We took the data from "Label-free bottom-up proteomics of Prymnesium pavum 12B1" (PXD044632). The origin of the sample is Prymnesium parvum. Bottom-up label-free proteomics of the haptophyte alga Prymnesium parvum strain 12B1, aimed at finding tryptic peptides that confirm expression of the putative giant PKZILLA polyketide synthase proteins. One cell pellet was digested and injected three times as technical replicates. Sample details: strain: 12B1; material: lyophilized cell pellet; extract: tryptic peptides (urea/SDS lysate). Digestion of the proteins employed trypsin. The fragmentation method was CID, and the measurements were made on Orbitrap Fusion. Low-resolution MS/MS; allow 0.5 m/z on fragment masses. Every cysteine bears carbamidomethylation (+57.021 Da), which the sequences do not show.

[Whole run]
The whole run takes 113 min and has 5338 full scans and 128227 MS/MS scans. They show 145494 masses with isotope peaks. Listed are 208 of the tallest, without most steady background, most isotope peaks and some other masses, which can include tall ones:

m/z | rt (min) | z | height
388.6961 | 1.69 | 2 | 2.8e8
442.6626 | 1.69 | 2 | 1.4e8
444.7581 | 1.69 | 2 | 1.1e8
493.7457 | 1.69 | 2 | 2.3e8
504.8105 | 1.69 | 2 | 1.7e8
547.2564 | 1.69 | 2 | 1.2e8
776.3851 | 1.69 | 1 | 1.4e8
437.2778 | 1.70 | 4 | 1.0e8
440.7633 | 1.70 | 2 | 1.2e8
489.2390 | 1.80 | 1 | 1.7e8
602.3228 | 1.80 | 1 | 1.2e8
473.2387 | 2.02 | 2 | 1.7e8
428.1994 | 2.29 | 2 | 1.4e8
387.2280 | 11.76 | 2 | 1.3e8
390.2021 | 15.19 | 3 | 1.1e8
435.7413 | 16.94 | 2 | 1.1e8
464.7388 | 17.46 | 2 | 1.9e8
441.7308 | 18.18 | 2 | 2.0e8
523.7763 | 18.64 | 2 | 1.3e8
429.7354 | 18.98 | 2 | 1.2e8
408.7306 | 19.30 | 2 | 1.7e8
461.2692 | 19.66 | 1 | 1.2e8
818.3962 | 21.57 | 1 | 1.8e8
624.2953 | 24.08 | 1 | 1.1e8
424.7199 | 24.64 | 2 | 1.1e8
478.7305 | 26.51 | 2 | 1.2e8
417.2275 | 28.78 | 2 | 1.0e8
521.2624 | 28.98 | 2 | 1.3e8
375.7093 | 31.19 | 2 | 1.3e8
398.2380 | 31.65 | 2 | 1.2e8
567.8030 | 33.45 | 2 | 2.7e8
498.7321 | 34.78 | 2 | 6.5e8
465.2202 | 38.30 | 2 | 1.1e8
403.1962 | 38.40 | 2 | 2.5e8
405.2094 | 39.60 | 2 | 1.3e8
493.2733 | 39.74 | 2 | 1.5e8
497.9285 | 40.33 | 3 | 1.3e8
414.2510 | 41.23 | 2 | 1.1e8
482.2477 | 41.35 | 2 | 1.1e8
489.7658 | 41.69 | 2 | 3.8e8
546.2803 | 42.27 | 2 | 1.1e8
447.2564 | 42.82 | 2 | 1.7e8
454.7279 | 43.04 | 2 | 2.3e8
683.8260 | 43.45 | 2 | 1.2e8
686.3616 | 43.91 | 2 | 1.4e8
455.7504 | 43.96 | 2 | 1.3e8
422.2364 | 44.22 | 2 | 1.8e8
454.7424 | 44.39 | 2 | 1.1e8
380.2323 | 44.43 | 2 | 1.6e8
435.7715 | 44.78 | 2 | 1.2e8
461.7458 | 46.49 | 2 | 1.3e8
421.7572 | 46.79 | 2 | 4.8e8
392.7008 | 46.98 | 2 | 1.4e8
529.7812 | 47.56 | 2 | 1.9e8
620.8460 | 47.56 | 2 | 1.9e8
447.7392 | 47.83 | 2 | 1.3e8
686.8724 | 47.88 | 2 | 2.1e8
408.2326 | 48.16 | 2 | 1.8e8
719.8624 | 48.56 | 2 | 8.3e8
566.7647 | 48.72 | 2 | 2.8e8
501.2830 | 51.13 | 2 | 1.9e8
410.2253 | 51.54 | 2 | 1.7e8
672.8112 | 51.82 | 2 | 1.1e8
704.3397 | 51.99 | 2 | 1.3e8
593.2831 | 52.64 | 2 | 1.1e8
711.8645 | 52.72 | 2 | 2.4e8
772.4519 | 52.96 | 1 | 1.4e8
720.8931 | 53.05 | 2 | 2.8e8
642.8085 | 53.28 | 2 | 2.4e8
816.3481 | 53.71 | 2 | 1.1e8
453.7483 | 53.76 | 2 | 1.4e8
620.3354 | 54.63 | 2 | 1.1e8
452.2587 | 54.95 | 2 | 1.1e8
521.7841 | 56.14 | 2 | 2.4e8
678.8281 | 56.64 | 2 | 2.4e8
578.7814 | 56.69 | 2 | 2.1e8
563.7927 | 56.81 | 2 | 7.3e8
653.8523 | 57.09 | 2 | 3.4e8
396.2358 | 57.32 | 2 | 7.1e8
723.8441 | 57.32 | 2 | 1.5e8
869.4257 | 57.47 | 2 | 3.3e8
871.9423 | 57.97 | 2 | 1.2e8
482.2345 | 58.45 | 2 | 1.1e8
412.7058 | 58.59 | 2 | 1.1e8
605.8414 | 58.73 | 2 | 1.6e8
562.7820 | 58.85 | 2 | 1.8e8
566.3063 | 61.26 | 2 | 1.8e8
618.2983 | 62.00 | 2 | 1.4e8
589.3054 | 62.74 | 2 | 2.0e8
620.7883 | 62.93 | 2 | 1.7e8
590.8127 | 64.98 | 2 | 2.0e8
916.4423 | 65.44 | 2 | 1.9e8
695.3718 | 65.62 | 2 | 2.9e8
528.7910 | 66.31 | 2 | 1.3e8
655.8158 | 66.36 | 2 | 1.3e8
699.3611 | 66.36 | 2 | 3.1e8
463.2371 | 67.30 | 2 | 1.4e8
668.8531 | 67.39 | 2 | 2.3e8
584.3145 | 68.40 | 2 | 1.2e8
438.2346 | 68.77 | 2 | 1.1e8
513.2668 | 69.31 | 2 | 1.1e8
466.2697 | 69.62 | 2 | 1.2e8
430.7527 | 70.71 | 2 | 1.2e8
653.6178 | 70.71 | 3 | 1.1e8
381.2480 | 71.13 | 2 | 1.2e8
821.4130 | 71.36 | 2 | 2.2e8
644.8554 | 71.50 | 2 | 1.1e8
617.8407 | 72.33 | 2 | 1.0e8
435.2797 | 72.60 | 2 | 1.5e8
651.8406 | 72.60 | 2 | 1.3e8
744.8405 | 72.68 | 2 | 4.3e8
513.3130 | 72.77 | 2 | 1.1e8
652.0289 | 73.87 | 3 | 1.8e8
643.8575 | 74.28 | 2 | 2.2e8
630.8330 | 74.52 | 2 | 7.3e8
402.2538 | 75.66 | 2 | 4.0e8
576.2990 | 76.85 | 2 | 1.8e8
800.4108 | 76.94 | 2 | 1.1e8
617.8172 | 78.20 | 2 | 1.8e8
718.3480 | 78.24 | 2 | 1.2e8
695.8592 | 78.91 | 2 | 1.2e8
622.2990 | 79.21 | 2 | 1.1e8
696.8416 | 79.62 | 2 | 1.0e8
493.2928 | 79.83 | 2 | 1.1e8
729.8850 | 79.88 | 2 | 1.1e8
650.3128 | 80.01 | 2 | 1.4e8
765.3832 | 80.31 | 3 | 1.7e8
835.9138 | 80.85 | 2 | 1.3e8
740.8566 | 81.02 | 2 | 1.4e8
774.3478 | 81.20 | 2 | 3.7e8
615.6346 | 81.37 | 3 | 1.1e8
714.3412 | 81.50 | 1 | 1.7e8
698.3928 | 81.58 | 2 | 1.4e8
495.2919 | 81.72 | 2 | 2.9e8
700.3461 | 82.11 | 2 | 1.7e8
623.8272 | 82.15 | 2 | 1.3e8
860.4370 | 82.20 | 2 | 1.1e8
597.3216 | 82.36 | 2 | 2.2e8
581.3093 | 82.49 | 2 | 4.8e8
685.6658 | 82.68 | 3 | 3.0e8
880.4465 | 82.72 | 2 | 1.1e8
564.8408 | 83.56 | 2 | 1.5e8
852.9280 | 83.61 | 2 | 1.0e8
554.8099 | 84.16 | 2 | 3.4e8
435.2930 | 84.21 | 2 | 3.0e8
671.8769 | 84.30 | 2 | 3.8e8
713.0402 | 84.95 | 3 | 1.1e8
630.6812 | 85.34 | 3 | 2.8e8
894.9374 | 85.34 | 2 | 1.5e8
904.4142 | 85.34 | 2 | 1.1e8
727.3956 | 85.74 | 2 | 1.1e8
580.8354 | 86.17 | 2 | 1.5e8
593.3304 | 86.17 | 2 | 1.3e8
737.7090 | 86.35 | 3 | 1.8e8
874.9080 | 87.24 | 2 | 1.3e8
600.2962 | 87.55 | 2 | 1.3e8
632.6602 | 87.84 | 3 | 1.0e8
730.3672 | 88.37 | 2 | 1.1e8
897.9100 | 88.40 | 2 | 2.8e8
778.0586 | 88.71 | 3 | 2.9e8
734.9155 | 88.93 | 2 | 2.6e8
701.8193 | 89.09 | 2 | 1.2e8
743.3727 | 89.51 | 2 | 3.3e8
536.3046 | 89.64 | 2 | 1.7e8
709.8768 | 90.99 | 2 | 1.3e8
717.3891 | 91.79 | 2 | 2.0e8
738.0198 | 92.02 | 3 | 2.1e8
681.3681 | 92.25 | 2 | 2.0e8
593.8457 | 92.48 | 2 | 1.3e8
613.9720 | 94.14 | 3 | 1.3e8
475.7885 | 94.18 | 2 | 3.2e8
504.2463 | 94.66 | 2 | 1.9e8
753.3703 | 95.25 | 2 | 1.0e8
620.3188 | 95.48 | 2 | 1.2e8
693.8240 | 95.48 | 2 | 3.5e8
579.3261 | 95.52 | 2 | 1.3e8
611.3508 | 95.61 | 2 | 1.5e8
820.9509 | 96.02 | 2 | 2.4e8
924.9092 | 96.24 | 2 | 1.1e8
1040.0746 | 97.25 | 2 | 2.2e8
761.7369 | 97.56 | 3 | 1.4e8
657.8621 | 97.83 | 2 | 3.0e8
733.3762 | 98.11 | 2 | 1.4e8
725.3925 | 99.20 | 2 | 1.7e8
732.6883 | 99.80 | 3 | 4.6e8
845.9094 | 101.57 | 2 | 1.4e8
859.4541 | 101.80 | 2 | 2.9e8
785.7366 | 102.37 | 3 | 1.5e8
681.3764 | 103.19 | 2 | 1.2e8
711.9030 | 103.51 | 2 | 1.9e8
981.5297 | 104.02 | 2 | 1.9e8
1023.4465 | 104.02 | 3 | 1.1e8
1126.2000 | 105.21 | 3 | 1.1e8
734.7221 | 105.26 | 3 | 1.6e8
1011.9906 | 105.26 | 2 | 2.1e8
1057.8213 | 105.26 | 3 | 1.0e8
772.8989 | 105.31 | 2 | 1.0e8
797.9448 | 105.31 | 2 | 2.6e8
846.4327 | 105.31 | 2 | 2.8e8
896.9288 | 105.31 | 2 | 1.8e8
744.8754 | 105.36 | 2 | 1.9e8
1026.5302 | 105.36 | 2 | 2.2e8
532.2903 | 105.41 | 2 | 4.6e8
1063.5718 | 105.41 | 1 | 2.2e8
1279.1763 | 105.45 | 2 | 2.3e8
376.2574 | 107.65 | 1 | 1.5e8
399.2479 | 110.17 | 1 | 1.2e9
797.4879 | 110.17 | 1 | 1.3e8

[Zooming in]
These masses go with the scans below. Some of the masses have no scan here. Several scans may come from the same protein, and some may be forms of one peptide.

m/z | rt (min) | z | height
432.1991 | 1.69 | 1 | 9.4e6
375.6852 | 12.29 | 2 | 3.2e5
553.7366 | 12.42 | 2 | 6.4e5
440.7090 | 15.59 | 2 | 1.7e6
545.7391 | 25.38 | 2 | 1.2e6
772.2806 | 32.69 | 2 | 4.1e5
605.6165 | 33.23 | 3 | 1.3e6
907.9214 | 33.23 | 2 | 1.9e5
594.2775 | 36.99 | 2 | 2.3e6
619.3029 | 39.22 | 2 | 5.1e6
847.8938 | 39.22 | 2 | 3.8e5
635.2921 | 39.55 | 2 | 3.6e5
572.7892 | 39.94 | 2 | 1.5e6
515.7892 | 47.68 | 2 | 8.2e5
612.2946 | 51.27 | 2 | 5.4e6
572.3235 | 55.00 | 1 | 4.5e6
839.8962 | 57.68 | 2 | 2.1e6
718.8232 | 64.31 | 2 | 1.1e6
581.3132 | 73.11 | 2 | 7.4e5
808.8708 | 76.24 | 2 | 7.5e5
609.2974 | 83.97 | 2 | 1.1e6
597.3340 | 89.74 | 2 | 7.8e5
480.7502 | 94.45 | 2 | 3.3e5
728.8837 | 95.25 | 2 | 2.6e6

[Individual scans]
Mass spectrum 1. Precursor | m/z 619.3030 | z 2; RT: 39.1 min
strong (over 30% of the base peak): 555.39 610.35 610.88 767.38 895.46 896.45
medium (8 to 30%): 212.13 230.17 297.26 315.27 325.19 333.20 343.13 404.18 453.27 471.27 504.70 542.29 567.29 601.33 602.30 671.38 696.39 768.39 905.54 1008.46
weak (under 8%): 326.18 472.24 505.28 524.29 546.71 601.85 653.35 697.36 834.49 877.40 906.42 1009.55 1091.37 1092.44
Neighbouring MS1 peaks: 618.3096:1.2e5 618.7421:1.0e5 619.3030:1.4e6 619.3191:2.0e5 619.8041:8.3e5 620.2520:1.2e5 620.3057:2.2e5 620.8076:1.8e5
Putative IDs: {"GATIQAEYAGEK": "99%"}
Peak assignments: {"212.13": "b3-H2O", "230.17": "b3", "315.27": "a4 or y3-H2O", "325.19": "b4-H2O", "333.20": "y3", "343.13": "b4", "404.18": "y4", "453.27": "b5-H2O", "471.27": "b5", "472.24": "b5 M+1", "504.70": "y9^2", "524.29": "b6-H2O", "542.29": "b6", "555.39": "y10^2", "567.29": "y5", "610.35": "precursor-H2O^2", "653.35": "b7-H2O", "671.38": "b7", "696.39": "y6", "697.36": "y6 M+1", "767.38": "y7", "768.39": "y7 M+1", "834.49": "b8", "877.40": "y8-H2O", "895.46": "y8", "896.45": "y8 M+1", "905.54": "b9", "906.42": "b9 M+1", "1008.46": "y9", "1009.55": "y9 M+1", "1091.37": "b11", "1092.44": "y10-NH3"}

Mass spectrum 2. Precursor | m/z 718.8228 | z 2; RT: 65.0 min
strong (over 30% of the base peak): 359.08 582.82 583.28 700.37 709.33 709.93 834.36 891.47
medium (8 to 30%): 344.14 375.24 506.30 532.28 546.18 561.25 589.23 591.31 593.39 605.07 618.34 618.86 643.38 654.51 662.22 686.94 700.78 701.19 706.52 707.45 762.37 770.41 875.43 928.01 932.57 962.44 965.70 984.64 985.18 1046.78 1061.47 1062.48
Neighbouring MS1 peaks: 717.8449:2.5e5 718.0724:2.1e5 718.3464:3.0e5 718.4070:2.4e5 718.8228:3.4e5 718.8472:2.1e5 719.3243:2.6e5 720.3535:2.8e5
Putative IDs: {"LDDMAGPGSSFPSR": "99%"}
Peak assignments: {"344.14": "b3", "359.08": "y3", "506.30": "y4", "546.18": "b5", "593.39": "y5", "605.07": "y12^2", "662.22": "y13^2 or y6-H2O", "700.37": "b7", "709.93": "precursor-H2O^2", "834.36": "y8", "891.47": "y9", "962.44": "y10"}

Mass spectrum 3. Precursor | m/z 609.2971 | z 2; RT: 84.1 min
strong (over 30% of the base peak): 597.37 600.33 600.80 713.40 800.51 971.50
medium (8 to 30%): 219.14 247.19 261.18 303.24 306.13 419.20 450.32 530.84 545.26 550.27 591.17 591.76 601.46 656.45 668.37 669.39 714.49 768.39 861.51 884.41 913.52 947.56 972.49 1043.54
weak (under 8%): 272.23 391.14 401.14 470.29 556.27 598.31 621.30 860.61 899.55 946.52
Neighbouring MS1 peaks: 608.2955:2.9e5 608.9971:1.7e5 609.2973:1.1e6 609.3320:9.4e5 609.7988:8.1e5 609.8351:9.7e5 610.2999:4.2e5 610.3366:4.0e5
Putative IDs: {"VFSSEAFFQR": "99%"}
Peak assignments: {"219.14": "a2", "247.19": "b2", "303.24": "y2", "306.13": "a3", "450.32": "y3", "550.27": "b5", "597.37": "y4", "598.31": "y4 M+1", "600.33": "precursor-H2O^2", "621.30": "b6", "668.37": "y5", "669.39": "y5 M+1", "768.39": "b7", "884.41": "y7", "971.50": "y8", "972.49": "y8 M+1", "1043.54": "b9"}

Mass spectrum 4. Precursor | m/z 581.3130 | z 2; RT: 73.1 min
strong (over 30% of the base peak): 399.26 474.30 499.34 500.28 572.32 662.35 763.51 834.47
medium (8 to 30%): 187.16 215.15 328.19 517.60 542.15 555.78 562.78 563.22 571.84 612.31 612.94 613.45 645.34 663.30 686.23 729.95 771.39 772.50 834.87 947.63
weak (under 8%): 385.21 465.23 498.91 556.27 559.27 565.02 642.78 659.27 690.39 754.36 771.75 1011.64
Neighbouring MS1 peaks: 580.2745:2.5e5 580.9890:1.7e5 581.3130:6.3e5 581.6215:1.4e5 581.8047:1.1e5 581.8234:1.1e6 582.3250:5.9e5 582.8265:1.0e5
Putative IDs: {"DVLATYPNIR": "99%"}
Peak assignments: {"187.16": "a2", "215.15": "b2", "328.19": "b3", "385.21": "y3-NH3", "399.26": "b4", "465.23": "y8-H2O^2", "474.30": "y8^2", "499.34": "y4", "572.32": "precursor-H2O^2", "645.34": "b6-H2O or y5-NH3", "662.35": "y5", "763.51": "y6", "834.47": "y7", "947.63": "y8"}

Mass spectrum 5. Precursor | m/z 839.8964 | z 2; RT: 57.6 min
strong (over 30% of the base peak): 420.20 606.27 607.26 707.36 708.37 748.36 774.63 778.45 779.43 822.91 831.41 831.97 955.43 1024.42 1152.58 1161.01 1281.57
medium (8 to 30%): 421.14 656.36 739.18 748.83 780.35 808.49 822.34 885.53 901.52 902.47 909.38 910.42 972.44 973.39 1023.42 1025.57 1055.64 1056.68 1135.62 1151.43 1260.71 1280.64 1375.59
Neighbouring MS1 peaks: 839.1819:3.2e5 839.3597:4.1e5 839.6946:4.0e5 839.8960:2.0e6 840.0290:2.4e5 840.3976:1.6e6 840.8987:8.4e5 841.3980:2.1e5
Putative IDs: {"IATLEQNMATGEDASK": "99%"}
Peak assignments: {"420.20": "y4", "421.14": "y4 M+1", "606.27": "y6", "607.26": "y6 M+1", "656.36": "b6", "707.36": "y7", "778.45": "y8", "901.52": "b8", "909.38": "y9", "910.42": "y9 M+1", "955.43": "b9-NH3", "972.44": "b9", "1023.42": "y10", "1151.43": "y11", "1280.64": "y12", "1375.59": "y13-H2O"}

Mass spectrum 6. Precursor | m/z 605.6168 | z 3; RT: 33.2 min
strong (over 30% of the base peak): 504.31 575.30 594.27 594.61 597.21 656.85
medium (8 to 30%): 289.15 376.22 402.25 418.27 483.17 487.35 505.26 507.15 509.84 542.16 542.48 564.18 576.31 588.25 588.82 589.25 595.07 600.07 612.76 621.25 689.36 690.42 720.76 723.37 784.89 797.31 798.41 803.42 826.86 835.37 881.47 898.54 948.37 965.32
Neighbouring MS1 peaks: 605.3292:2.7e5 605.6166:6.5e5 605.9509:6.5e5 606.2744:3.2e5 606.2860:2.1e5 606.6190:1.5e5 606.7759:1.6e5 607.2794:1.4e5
Putative IDs: {"YAYHYVTNNNAQQTK": "99%"}
Peak assignments: {"376.22": "y3", "402.25": "y7^2", "504.31": "y4", "505.26": "y4 M+1", "509.84": "y9^2", "575.30": "y5", "576.31": "y5 M+1", "621.25": "b10^2", "689.36": "y6", "797.31": "b6", "803.42": "y7", "835.37": "b14^2", "898.54": "b7"}

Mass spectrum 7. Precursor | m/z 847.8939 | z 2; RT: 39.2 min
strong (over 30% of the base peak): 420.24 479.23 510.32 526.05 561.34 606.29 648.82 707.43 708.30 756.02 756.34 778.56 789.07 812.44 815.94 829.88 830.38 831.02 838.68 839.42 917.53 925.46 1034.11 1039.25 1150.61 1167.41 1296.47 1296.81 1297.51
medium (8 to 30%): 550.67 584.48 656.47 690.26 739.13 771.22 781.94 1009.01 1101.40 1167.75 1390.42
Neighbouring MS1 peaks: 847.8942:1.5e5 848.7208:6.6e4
Compared with scan 5, the neutral mass is about 16.00 Da heavier. Recurring here: that scan's b6, y4, y6, y7 and y8. Shifted by that mass: scan 5's b8 to 917.53, y9 to 925.46, y10 to 1039.25, y11 to 1167.41, y12 to 1296.81.
Putative IDs: {"IATLEQNM(ox)ATGEDASK": "99%"}
Peak assignments: {"420.24": "y4", "510.32": "b5-H2O", "584.48": "y11^2", "606.29": "y6", "648.82": "y12^2", "656.47": "b6", "690.26": "y7-NH3", "707.43": "y7", "708.30": "y7 M+1", "756.02": "y14^2", "778.56": "y8", "838.68": "precursor-H2O^2", "917.53": "b8", "925.46": "y9", "1039.25": "y10", "1167.41": "y11", "1296.81": "y12", "1390.42": "b13"}

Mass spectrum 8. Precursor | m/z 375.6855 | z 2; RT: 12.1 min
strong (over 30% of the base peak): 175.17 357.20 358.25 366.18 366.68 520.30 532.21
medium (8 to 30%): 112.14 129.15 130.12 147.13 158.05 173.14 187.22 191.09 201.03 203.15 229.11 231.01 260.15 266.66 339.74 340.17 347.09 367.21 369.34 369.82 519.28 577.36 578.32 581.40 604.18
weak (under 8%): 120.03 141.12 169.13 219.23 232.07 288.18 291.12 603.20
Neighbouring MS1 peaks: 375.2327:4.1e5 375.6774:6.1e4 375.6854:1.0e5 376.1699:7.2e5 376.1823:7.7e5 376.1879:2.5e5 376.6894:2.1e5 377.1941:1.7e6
Putative IDs: unknown

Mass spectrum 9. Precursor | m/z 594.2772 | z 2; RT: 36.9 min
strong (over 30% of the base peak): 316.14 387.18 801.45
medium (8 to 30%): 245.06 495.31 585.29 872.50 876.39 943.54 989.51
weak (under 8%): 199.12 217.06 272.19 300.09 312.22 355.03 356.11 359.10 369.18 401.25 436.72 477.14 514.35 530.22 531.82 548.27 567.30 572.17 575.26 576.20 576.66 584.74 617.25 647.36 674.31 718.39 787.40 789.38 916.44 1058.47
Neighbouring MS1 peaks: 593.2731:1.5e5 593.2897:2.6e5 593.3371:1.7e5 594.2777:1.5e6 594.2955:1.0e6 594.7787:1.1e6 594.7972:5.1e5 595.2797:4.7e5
Putative IDs: {"DEAAPEGTLER": "90%"}
Peak assignments: {"217.06": "a2", "245.06": "b2", "316.14": "b3", "359.10": "a4", "369.18": "b4-H2O", "387.18": "b4", "401.25": "y7^2", "436.72": "y8^2", "575.26": "y5", "801.45": "y7", "872.50": "y8", "943.54": "y9"}

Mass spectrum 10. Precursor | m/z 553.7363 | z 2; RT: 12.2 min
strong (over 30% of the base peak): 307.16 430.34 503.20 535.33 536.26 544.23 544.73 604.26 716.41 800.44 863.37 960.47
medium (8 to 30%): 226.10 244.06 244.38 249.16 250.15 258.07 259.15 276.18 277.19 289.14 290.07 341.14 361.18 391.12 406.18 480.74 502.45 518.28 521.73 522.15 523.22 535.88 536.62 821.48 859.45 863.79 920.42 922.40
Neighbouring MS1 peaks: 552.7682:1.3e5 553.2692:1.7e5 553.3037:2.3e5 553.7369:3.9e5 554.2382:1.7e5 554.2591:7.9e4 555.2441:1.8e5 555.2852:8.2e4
Putative IDs: {"DQM(ox)GRPVCQ": "99%"}
Peak assignments: {"226.10": "b2-H2O", "244.06": "b2", "289.14": "y2-H2O", "307.16": "y2", "391.12": "b3", "406.18": "y3", "480.74": "b8^2", "503.20": "y4", "544.73": "precursor-H2O^2", "604.26": "b5", "716.41": "y6", "800.44": "b7", "863.37": "y7", "960.47": "b8"}

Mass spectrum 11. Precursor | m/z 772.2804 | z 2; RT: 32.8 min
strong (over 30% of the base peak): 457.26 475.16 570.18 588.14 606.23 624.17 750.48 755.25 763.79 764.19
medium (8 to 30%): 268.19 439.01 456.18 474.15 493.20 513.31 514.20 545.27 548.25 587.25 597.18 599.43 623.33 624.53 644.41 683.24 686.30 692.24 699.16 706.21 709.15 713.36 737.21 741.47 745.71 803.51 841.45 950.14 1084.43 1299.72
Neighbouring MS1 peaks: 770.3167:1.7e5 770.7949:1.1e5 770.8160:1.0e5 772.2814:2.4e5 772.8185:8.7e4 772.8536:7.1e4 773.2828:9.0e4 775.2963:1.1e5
Putative IDs: not identified

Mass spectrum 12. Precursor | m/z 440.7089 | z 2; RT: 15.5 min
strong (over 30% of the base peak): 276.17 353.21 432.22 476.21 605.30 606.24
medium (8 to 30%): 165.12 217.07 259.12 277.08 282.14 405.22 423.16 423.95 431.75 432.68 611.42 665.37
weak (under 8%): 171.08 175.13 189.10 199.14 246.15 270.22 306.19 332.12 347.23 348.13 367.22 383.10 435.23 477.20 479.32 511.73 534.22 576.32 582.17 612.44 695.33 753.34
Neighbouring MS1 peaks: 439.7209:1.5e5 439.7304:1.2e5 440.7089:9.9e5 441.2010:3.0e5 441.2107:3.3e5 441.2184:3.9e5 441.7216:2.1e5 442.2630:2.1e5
Putative IDs: {"FQEETAR": "99%"}
Peak assignments: {"175.13": "y1", "246.15": "y2", "259.12": "b2-NH3", "276.17": "b2", "347.23": "y3", "367.22": "y6^2", "405.22": "b3", "431.75": "precursor-H2O^2", "432.68": "precursor-NH3^2", "476.21": "y4", "477.20": "y4 M+1", "534.22": "b4", "605.30": "y5", "606.24": "y5 M+1"}

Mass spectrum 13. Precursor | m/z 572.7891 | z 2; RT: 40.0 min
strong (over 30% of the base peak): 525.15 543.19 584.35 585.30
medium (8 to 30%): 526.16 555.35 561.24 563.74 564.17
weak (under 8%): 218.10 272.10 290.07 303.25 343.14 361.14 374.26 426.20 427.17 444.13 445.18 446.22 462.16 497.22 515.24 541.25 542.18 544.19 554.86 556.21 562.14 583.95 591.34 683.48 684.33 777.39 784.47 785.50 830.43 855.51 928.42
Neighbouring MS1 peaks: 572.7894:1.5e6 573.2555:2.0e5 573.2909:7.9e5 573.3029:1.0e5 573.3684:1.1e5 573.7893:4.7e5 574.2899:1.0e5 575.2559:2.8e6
Putative IDs: not identified

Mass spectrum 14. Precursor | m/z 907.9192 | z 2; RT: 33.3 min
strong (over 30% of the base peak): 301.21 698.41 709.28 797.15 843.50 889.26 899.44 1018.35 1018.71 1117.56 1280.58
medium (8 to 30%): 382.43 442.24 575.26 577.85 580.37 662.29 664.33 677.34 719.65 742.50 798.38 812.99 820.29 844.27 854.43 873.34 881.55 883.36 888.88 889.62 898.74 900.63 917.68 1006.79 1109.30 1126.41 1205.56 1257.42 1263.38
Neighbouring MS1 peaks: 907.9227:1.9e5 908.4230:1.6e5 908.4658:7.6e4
Putative IDs: {"YAYHYVTNNNAQQTK": "99%"}
Peak assignments: {"575.26": "y5", "698.41": "b5", "709.28": "y12^2", "797.15": "b6", "898.74": "precursor-H2O^2", "1018.71": "y9", "1109.30": "b9-NH3", "1117.56": "y10", "1126.41": "b9", "1280.58": "y11"}

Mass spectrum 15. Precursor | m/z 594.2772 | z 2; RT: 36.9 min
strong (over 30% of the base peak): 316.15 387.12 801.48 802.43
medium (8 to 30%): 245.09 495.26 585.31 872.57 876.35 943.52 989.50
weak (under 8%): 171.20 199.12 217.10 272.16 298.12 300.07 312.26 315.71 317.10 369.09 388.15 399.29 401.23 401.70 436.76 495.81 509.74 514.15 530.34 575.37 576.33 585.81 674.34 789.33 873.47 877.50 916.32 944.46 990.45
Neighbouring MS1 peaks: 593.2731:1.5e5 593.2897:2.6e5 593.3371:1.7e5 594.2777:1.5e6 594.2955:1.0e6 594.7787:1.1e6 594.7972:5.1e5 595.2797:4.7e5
The same precursor as scan 9 and at about the same time. Recurring here: that scan's b3, b4, y5, y7, y7^2, y8, y8^2 and y9.
Putative IDs: {"DEAAPEGTLER": "90%"}
Peak assignments: {"217.10": "a2", "245.09": "b2", "298.12": "b3-H2O", "316.15": "b3", "369.09": "b4-H2O", "387.12": "b4", "388.15": "b4 M+1", "399.29": "y3-H2O", "401.23": "y7^2", "436.76": "y8^2", "575.37": "y5", "801.48": "y7", "802.43": "y7 M+1", "872.57": "y8", "873.47": "y8 M+1", "943.52": "y9", "944.46": "y9 M+1"}

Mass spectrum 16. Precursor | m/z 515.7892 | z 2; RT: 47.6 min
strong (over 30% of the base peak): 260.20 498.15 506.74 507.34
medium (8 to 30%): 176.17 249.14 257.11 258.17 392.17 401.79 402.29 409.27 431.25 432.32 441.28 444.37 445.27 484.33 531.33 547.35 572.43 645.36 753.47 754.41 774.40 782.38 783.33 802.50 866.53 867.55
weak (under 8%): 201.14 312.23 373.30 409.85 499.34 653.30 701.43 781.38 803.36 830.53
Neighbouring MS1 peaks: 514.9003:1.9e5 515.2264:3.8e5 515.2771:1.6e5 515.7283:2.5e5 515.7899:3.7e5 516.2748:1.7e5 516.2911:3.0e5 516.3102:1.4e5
Putative IDs: {"EVTEQAILK": "98%"}
Peak assignments: {"201.14": "a2", "260.20": "y2", "312.23": "b3-H2O", "373.30": "y3", "401.79": "y7^2", "431.25": "a4", "441.28": "b4-H2O", "444.37": "y4", "506.74": "precursor-H2O^2", "572.43": "y5", "701.43": "y6", "753.47": "b7-H2O", "802.50": "y7", "803.36": "y7 M+1", "866.53": "b8-H2O"}

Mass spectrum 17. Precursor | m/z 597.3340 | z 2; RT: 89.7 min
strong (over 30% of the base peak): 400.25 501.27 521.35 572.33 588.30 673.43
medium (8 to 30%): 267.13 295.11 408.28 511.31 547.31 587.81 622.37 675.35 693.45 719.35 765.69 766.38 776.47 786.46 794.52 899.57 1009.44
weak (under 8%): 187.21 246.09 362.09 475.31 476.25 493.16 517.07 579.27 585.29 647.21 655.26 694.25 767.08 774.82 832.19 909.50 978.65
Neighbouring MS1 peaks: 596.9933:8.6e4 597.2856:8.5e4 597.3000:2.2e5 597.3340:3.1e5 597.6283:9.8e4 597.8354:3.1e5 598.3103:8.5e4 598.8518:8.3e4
Putative IDs: {"FFLLTATPQR": "99%"}
Peak assignments: {"267.13": "a2", "295.11": "b2", "400.25": "y3", "408.28": "b3", "501.27": "y4", "521.35": "b4", "572.33": "y5", "588.30": "precursor-H2O^2", "622.37": "b5", "655.26": "y6-H2O", "673.43": "y6", "675.35": "b6-H2O", "693.45": "b6", "694.25": "b6 M+1", "776.47": "b7-H2O", "786.46": "y7", "794.52": "b7", "899.57": "y8"}

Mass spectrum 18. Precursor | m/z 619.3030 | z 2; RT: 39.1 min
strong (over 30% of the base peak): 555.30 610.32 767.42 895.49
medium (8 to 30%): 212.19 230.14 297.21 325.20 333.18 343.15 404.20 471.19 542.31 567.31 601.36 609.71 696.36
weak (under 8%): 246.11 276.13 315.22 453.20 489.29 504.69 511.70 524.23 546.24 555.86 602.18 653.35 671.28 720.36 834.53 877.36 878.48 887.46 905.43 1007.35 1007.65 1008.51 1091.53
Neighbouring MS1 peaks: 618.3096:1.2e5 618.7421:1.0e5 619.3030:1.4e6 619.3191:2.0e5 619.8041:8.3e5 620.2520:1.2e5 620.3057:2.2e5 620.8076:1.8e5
Same precursor as scan 1 and at about the same time. The peaks in common include scan 1's y4, y5, y6, y7, y8, y9, y9^2 and y10^2.
Putative IDs: {"GATIQAEYAGEK": "99%"}
Peak assignments: {"212.19": "b3-H2O", "230.14": "b3", "276.13": "y2", "325.20": "b4-H2O", "333.18": "y3", "343.15": "b4", "404.20": "y4", "453.20": "b5-H2O", "471.19": "b5", "504.69": "y9^2", "524.23": "b6-H2O", "542.31": "b6", "555.30": "y10^2", "567.31": "y5", "610.32": "precursor-H2O^2", "653.35": "b7-H2O", "671.28": "b7", "696.36": "y6", "767.42": "y7", "834.53": "b8", "878.48": "y8-NH3", "887.46": "b9-H2O", "895.49": "y8", "905.43": "b9", "1008.51": "y9"}

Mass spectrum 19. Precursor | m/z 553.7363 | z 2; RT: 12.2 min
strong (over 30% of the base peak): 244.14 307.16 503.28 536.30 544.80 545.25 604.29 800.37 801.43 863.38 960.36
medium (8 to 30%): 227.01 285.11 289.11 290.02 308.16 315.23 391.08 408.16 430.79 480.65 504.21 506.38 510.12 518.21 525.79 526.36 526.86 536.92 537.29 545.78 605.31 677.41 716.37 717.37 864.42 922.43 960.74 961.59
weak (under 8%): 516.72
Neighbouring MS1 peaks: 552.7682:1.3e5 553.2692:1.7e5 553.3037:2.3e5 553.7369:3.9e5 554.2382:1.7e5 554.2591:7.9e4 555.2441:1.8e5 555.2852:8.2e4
The same precursor as scan 10 and at about the same time. Shared peaks include that scan's b3, b5, b7, b8, y2, y4, y6 and y7.
Putative IDs: {"DQM(ox)GRPVCQ": "99%"}
Peak assignments: {"227.01": "b2-NH3", "244.14": "b2", "289.11": "y2-H2O", "307.16": "y2", "391.08": "b3", "503.28": "y4", "504.21": "y4 M+1", "544.80": "precursor-H2O^2", "604.29": "b5", "605.31": "b5 M+1", "716.37": "y6", "717.37": "y6 M+1", "800.37": "b7", "801.43": "b7 M+1", "863.38": "y7", "864.42": "y7 M+1", "960.36": "b8"}

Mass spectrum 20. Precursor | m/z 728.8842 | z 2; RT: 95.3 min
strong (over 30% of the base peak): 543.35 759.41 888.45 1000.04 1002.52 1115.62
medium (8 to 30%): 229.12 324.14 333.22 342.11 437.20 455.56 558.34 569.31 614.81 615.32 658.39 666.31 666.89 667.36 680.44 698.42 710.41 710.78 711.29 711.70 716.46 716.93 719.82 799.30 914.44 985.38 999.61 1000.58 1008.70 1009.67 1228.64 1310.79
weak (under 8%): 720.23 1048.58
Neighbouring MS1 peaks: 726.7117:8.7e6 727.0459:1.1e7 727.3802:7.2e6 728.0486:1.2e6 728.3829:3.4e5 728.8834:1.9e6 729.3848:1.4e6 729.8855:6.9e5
Putative IDs: {"EVLLNETDPLWK": "99%"}
Peak assignments: {"229.12": "b2", "324.14": "b3-H2O", "333.22": "y2", "342.11": "b3", "437.20": "b4-H2O", "543.35": "y4", "558.34": "y9^2", "569.31": "b5", "614.81": "y10^2", "658.39": "y5", "680.44": "b6-H2O", "698.42": "b6", "719.82": "precursor-H2O^2", "759.41": "y6", "799.30": "b7", "888.45": "y7", "914.44": "b8", "1002.52": "y8", "1115.62": "y9", "1228.64": "y10", "1310.79": "b11"}

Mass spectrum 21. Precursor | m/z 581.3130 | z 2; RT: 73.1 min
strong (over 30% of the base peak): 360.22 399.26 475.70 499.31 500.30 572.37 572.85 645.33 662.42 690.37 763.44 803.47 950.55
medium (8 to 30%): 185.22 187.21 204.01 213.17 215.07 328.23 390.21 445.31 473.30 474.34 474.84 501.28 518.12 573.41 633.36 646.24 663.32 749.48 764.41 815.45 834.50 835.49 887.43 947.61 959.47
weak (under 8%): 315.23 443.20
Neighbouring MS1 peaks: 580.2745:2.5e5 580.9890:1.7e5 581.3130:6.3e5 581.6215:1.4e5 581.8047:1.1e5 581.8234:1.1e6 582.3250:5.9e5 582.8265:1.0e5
Same precursor as scan 4 and at about the same time. Shared peaks include scan 4's b2, b3, b4, y4, y5, y6, y7 and y8.
Putative IDs: {"DVLATYPNIR": "99%"}
Peak assignments: {"187.21": "a2", "215.07": "b2", "328.23": "b3", "399.26": "b4", "499.31": "y4", "572.37": "precursor-H2O^2", "645.33": "b6-H2O or y5-NH3", "662.42": "y5", "763.44": "y6", "764.41": "y6 M+1", "834.50": "y7", "835.49": "y7 M+1", "947.61": "y8"}

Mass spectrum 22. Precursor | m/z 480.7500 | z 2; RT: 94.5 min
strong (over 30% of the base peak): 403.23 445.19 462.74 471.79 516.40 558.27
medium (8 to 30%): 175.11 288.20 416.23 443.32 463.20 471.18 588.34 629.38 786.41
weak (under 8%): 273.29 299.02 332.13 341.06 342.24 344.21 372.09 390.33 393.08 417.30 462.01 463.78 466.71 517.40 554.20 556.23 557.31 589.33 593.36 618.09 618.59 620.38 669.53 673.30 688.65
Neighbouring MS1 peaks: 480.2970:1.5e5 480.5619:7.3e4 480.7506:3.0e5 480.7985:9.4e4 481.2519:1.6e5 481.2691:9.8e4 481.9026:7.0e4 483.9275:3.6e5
Putative IDs: {"(ac)-SSDLLDLR": "99%"}
Peak assignments: {"175.11": "y1", "288.20": "y2", "332.13": "b3", "403.23": "y3", "416.23": "y7^2", "445.19": "b4", "471.79": "precursor-H2O^2", "516.40": "y4", "517.40": "y4 M+1", "558.27": "b5", "629.38": "y5", "673.30": "b6", "786.41": "b7"}

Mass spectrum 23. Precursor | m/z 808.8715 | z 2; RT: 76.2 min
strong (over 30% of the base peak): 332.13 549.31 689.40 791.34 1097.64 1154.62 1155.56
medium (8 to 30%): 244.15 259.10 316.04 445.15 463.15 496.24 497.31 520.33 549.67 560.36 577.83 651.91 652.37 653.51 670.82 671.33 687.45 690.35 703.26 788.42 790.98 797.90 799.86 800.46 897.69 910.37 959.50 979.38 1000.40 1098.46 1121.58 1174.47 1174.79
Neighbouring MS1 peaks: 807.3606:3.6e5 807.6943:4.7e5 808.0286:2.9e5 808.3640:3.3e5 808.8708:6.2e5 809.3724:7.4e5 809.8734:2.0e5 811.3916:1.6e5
Putative IDs: {"EFGEGPPDVEDIGQK": "99%"}
Peak assignments: {"259.10": "b2-H2O", "332.13": "y3", "445.15": "b4-H2O", "463.15": "b4", "520.33": "b5", "549.31": "y10^2", "560.36": "y5", "577.83": "y11^2", "670.82": "y13^2", "689.40": "y6", "690.35": "y6 M+1", "788.42": "y7", "799.86": "precursor-H2O^2", "910.37": "b9-H2O", "1000.40": "y9", "1097.64": "y10", "1098.46": "y10 M+1", "1154.62": "y11", "1155.56": "y11 M+1"}

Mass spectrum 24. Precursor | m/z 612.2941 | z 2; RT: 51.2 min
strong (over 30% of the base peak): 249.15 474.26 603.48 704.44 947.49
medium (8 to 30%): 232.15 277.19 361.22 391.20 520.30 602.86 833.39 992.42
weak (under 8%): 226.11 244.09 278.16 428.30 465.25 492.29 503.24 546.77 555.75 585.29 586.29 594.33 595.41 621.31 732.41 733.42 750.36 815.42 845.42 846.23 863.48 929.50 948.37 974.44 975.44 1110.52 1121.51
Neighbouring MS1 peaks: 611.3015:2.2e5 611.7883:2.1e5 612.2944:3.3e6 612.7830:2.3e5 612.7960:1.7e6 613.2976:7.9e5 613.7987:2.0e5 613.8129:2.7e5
Putative IDs: {"LYNETELEGR": "99%"}
Peak assignments: {"232.15": "y2", "249.15": "a2", "277.19": "b2", "361.22": "y3", "391.20": "b3", "465.25": "y8-H2O^2", "474.26": "y4", "492.29": "a4", "503.24": "b4-NH3", "520.30": "b4", "546.77": "y9-H2O^2", "555.75": "y9^2", "585.29": "y5-H2O", "586.29": "y5-NH3", "602.86": "precursor-H2O^2", "621.31": "b5", "704.44": "y6", "732.41": "b6-H2O", "750.36": "b6", "815.42": "y7-H2O", "833.39": "y7", "845.42": "b7-H2O", "863.48": "b7", "929.50": "y8-H2O", "947.49": "y8", "948.37": "y8 M+1", "974.44": "b8-H2O", "975.44": "b8-NH3", "992.42": "b8", "1110.52": "y9"}

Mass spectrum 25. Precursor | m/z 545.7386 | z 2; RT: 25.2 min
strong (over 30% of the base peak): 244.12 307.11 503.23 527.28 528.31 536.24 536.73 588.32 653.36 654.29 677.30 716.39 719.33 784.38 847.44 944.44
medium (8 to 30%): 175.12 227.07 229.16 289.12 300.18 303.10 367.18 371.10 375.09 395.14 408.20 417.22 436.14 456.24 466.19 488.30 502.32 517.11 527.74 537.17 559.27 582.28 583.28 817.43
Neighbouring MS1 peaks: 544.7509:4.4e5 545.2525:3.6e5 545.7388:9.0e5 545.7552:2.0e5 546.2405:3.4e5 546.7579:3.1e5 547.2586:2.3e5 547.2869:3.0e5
Against scan 10, the neutral mass is about 16.00 Da lighter. Shared peaks include that scan's b2, y2, y4 and y6. Shifted by that mass: scan 10's b3 to 375.09, b5 to 588.32, b7 to 784.38, b8 to 944.44, y7 to 847.44.
Putative IDs: {"DQMGRPVCQ": "99%"}
Peak assignments: {"227.07": "b2-NH3", "244.12": "b2", "289.12": "y2-H2O", "307.11": "y2", "375.09": "b3", "488.30": "y8^2", "503.23": "y4", "536.73": "precursor-H2O^2", "588.32": "b5", "716.39": "y6", "784.38": "b7", "847.44": "y7", "944.44": "b8"}

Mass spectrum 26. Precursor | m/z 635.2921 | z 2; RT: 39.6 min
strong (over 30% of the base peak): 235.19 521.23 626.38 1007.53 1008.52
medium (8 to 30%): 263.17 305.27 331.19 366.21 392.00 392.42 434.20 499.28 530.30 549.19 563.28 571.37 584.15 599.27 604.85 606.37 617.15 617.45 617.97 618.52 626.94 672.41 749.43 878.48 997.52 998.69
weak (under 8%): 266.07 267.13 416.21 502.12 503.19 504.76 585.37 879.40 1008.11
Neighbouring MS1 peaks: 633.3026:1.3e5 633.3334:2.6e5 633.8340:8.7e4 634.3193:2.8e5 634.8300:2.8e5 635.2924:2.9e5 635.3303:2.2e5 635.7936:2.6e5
Putative IDs: {"YVEEISDESAK": "99%"}
Peak assignments: {"235.19": "a2", "263.17": "b2", "266.07": "y5-H2O^2", "305.27": "y3", "416.21": "y4-H2O", "434.20": "y4", "503.19": "b4-H2O", "521.23": "b4", "549.19": "y5", "606.37": "a5", "626.38": "precursor-H2O^2", "749.43": "y7", "878.48": "y8", "879.40": "y8 M+1", "1007.53": "y9"}

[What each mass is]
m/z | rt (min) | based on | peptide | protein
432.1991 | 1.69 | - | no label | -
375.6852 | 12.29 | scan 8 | no label | -
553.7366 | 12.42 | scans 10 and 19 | DQM(ox)GRPVCQ | PSI-F (A0AB34K6P2)
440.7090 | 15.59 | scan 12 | FQEETAR | Sec1-like protein (A0AB34K790)
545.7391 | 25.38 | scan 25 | DQMGRPVCQ | PSI-F (A0AB34K6P2)
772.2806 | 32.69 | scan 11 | no label | -
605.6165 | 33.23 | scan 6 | YAYHYVTNNNAQQTK | Sec1-like protein (A0AB34K790)
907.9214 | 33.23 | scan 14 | YAYHYVTNNNAQQTK | Sec1-like protein (A0AB34K790)
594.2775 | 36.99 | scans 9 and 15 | DEAAPEGTLER | RRM domain-containing protein (A0AB34IDI4)
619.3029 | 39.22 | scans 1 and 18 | GATIQAEYAGEK | PSI-F (A0AB34K6P2)
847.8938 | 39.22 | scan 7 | IATLEQNM(ox)ATGEDASK | Sec1-like protein (A0AB34K790)
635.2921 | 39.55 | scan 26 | YVEEISDESAK | PCI domain-containing protein (A0AB34J1A2)
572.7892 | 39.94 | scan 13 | no label | -
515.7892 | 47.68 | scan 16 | EVTEQAILK | Helicase ATP-binding domain-containing protein (A0AB34JNK0)
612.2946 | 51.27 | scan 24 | LYNETELEGR | RRM domain-containing protein (A0AB34IDI4)
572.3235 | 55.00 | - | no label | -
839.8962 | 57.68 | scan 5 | IATLEQNMATGEDASK | Sec1-like protein (A0AB34K790)
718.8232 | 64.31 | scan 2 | LDDMAGPGSSFPSR | Sec1-like protein (A0AB34K790)
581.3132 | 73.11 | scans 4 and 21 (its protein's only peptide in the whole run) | DVLATYPNIR | Uncharacterized protein (A0AB34IPS1) (rests on one peptide)
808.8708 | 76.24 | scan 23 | EFGEGPPDVEDIGQK | Helicase ATP-binding domain-containing protein (A0AB34JNK0)
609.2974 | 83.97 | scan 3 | VFSSEAFFQR | Helicase ATP-binding domain-containing protein (A0AB34JNK0)
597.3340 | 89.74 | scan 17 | FFLLTATPQR | Helicase ATP-binding domain-containing protein (A0AB34JNK0)
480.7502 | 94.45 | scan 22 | (ac)-SSDLLDLR | Helicase ATP-binding domain-containing protein (A0AB34JNK0)
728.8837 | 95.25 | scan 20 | EVLLNETDPLWK | Sec1-like protein (A0AB34K790)

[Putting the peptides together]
- Scans 1, 10, 18, 19 and 25: 2 peptides of PSI-F (AB1Y20_010260, A0AB34K6P2). These scans cover residues 109-120 and 170-178 of its 178 residues.
- Scans 2, 5, 6, 7, 12, 14 and 20: 5 peptides of Sec1-like protein (AB1Y20_000015, A0AB34K790). These scans cover residues 263-276, 320-346, 399-405 and 428-443 of its 647 residues.
- Scans 3, 16, 17, 22 and 23: 5 peptides of Helicase ATP-binding domain-containing protein (AB1Y20_018555, A0AB34JNK0). These scans cover residues 2-9, 19-33, 93-102, 303-312 and 732-740 of its 845 residues.
- Scans 9, 15 and 24: 2 peptides of RRM domain-containing protein (AB1Y20_014261, A0AB34IDI4). These scans cover residues 53-63 and 150-159 of its 231 residues.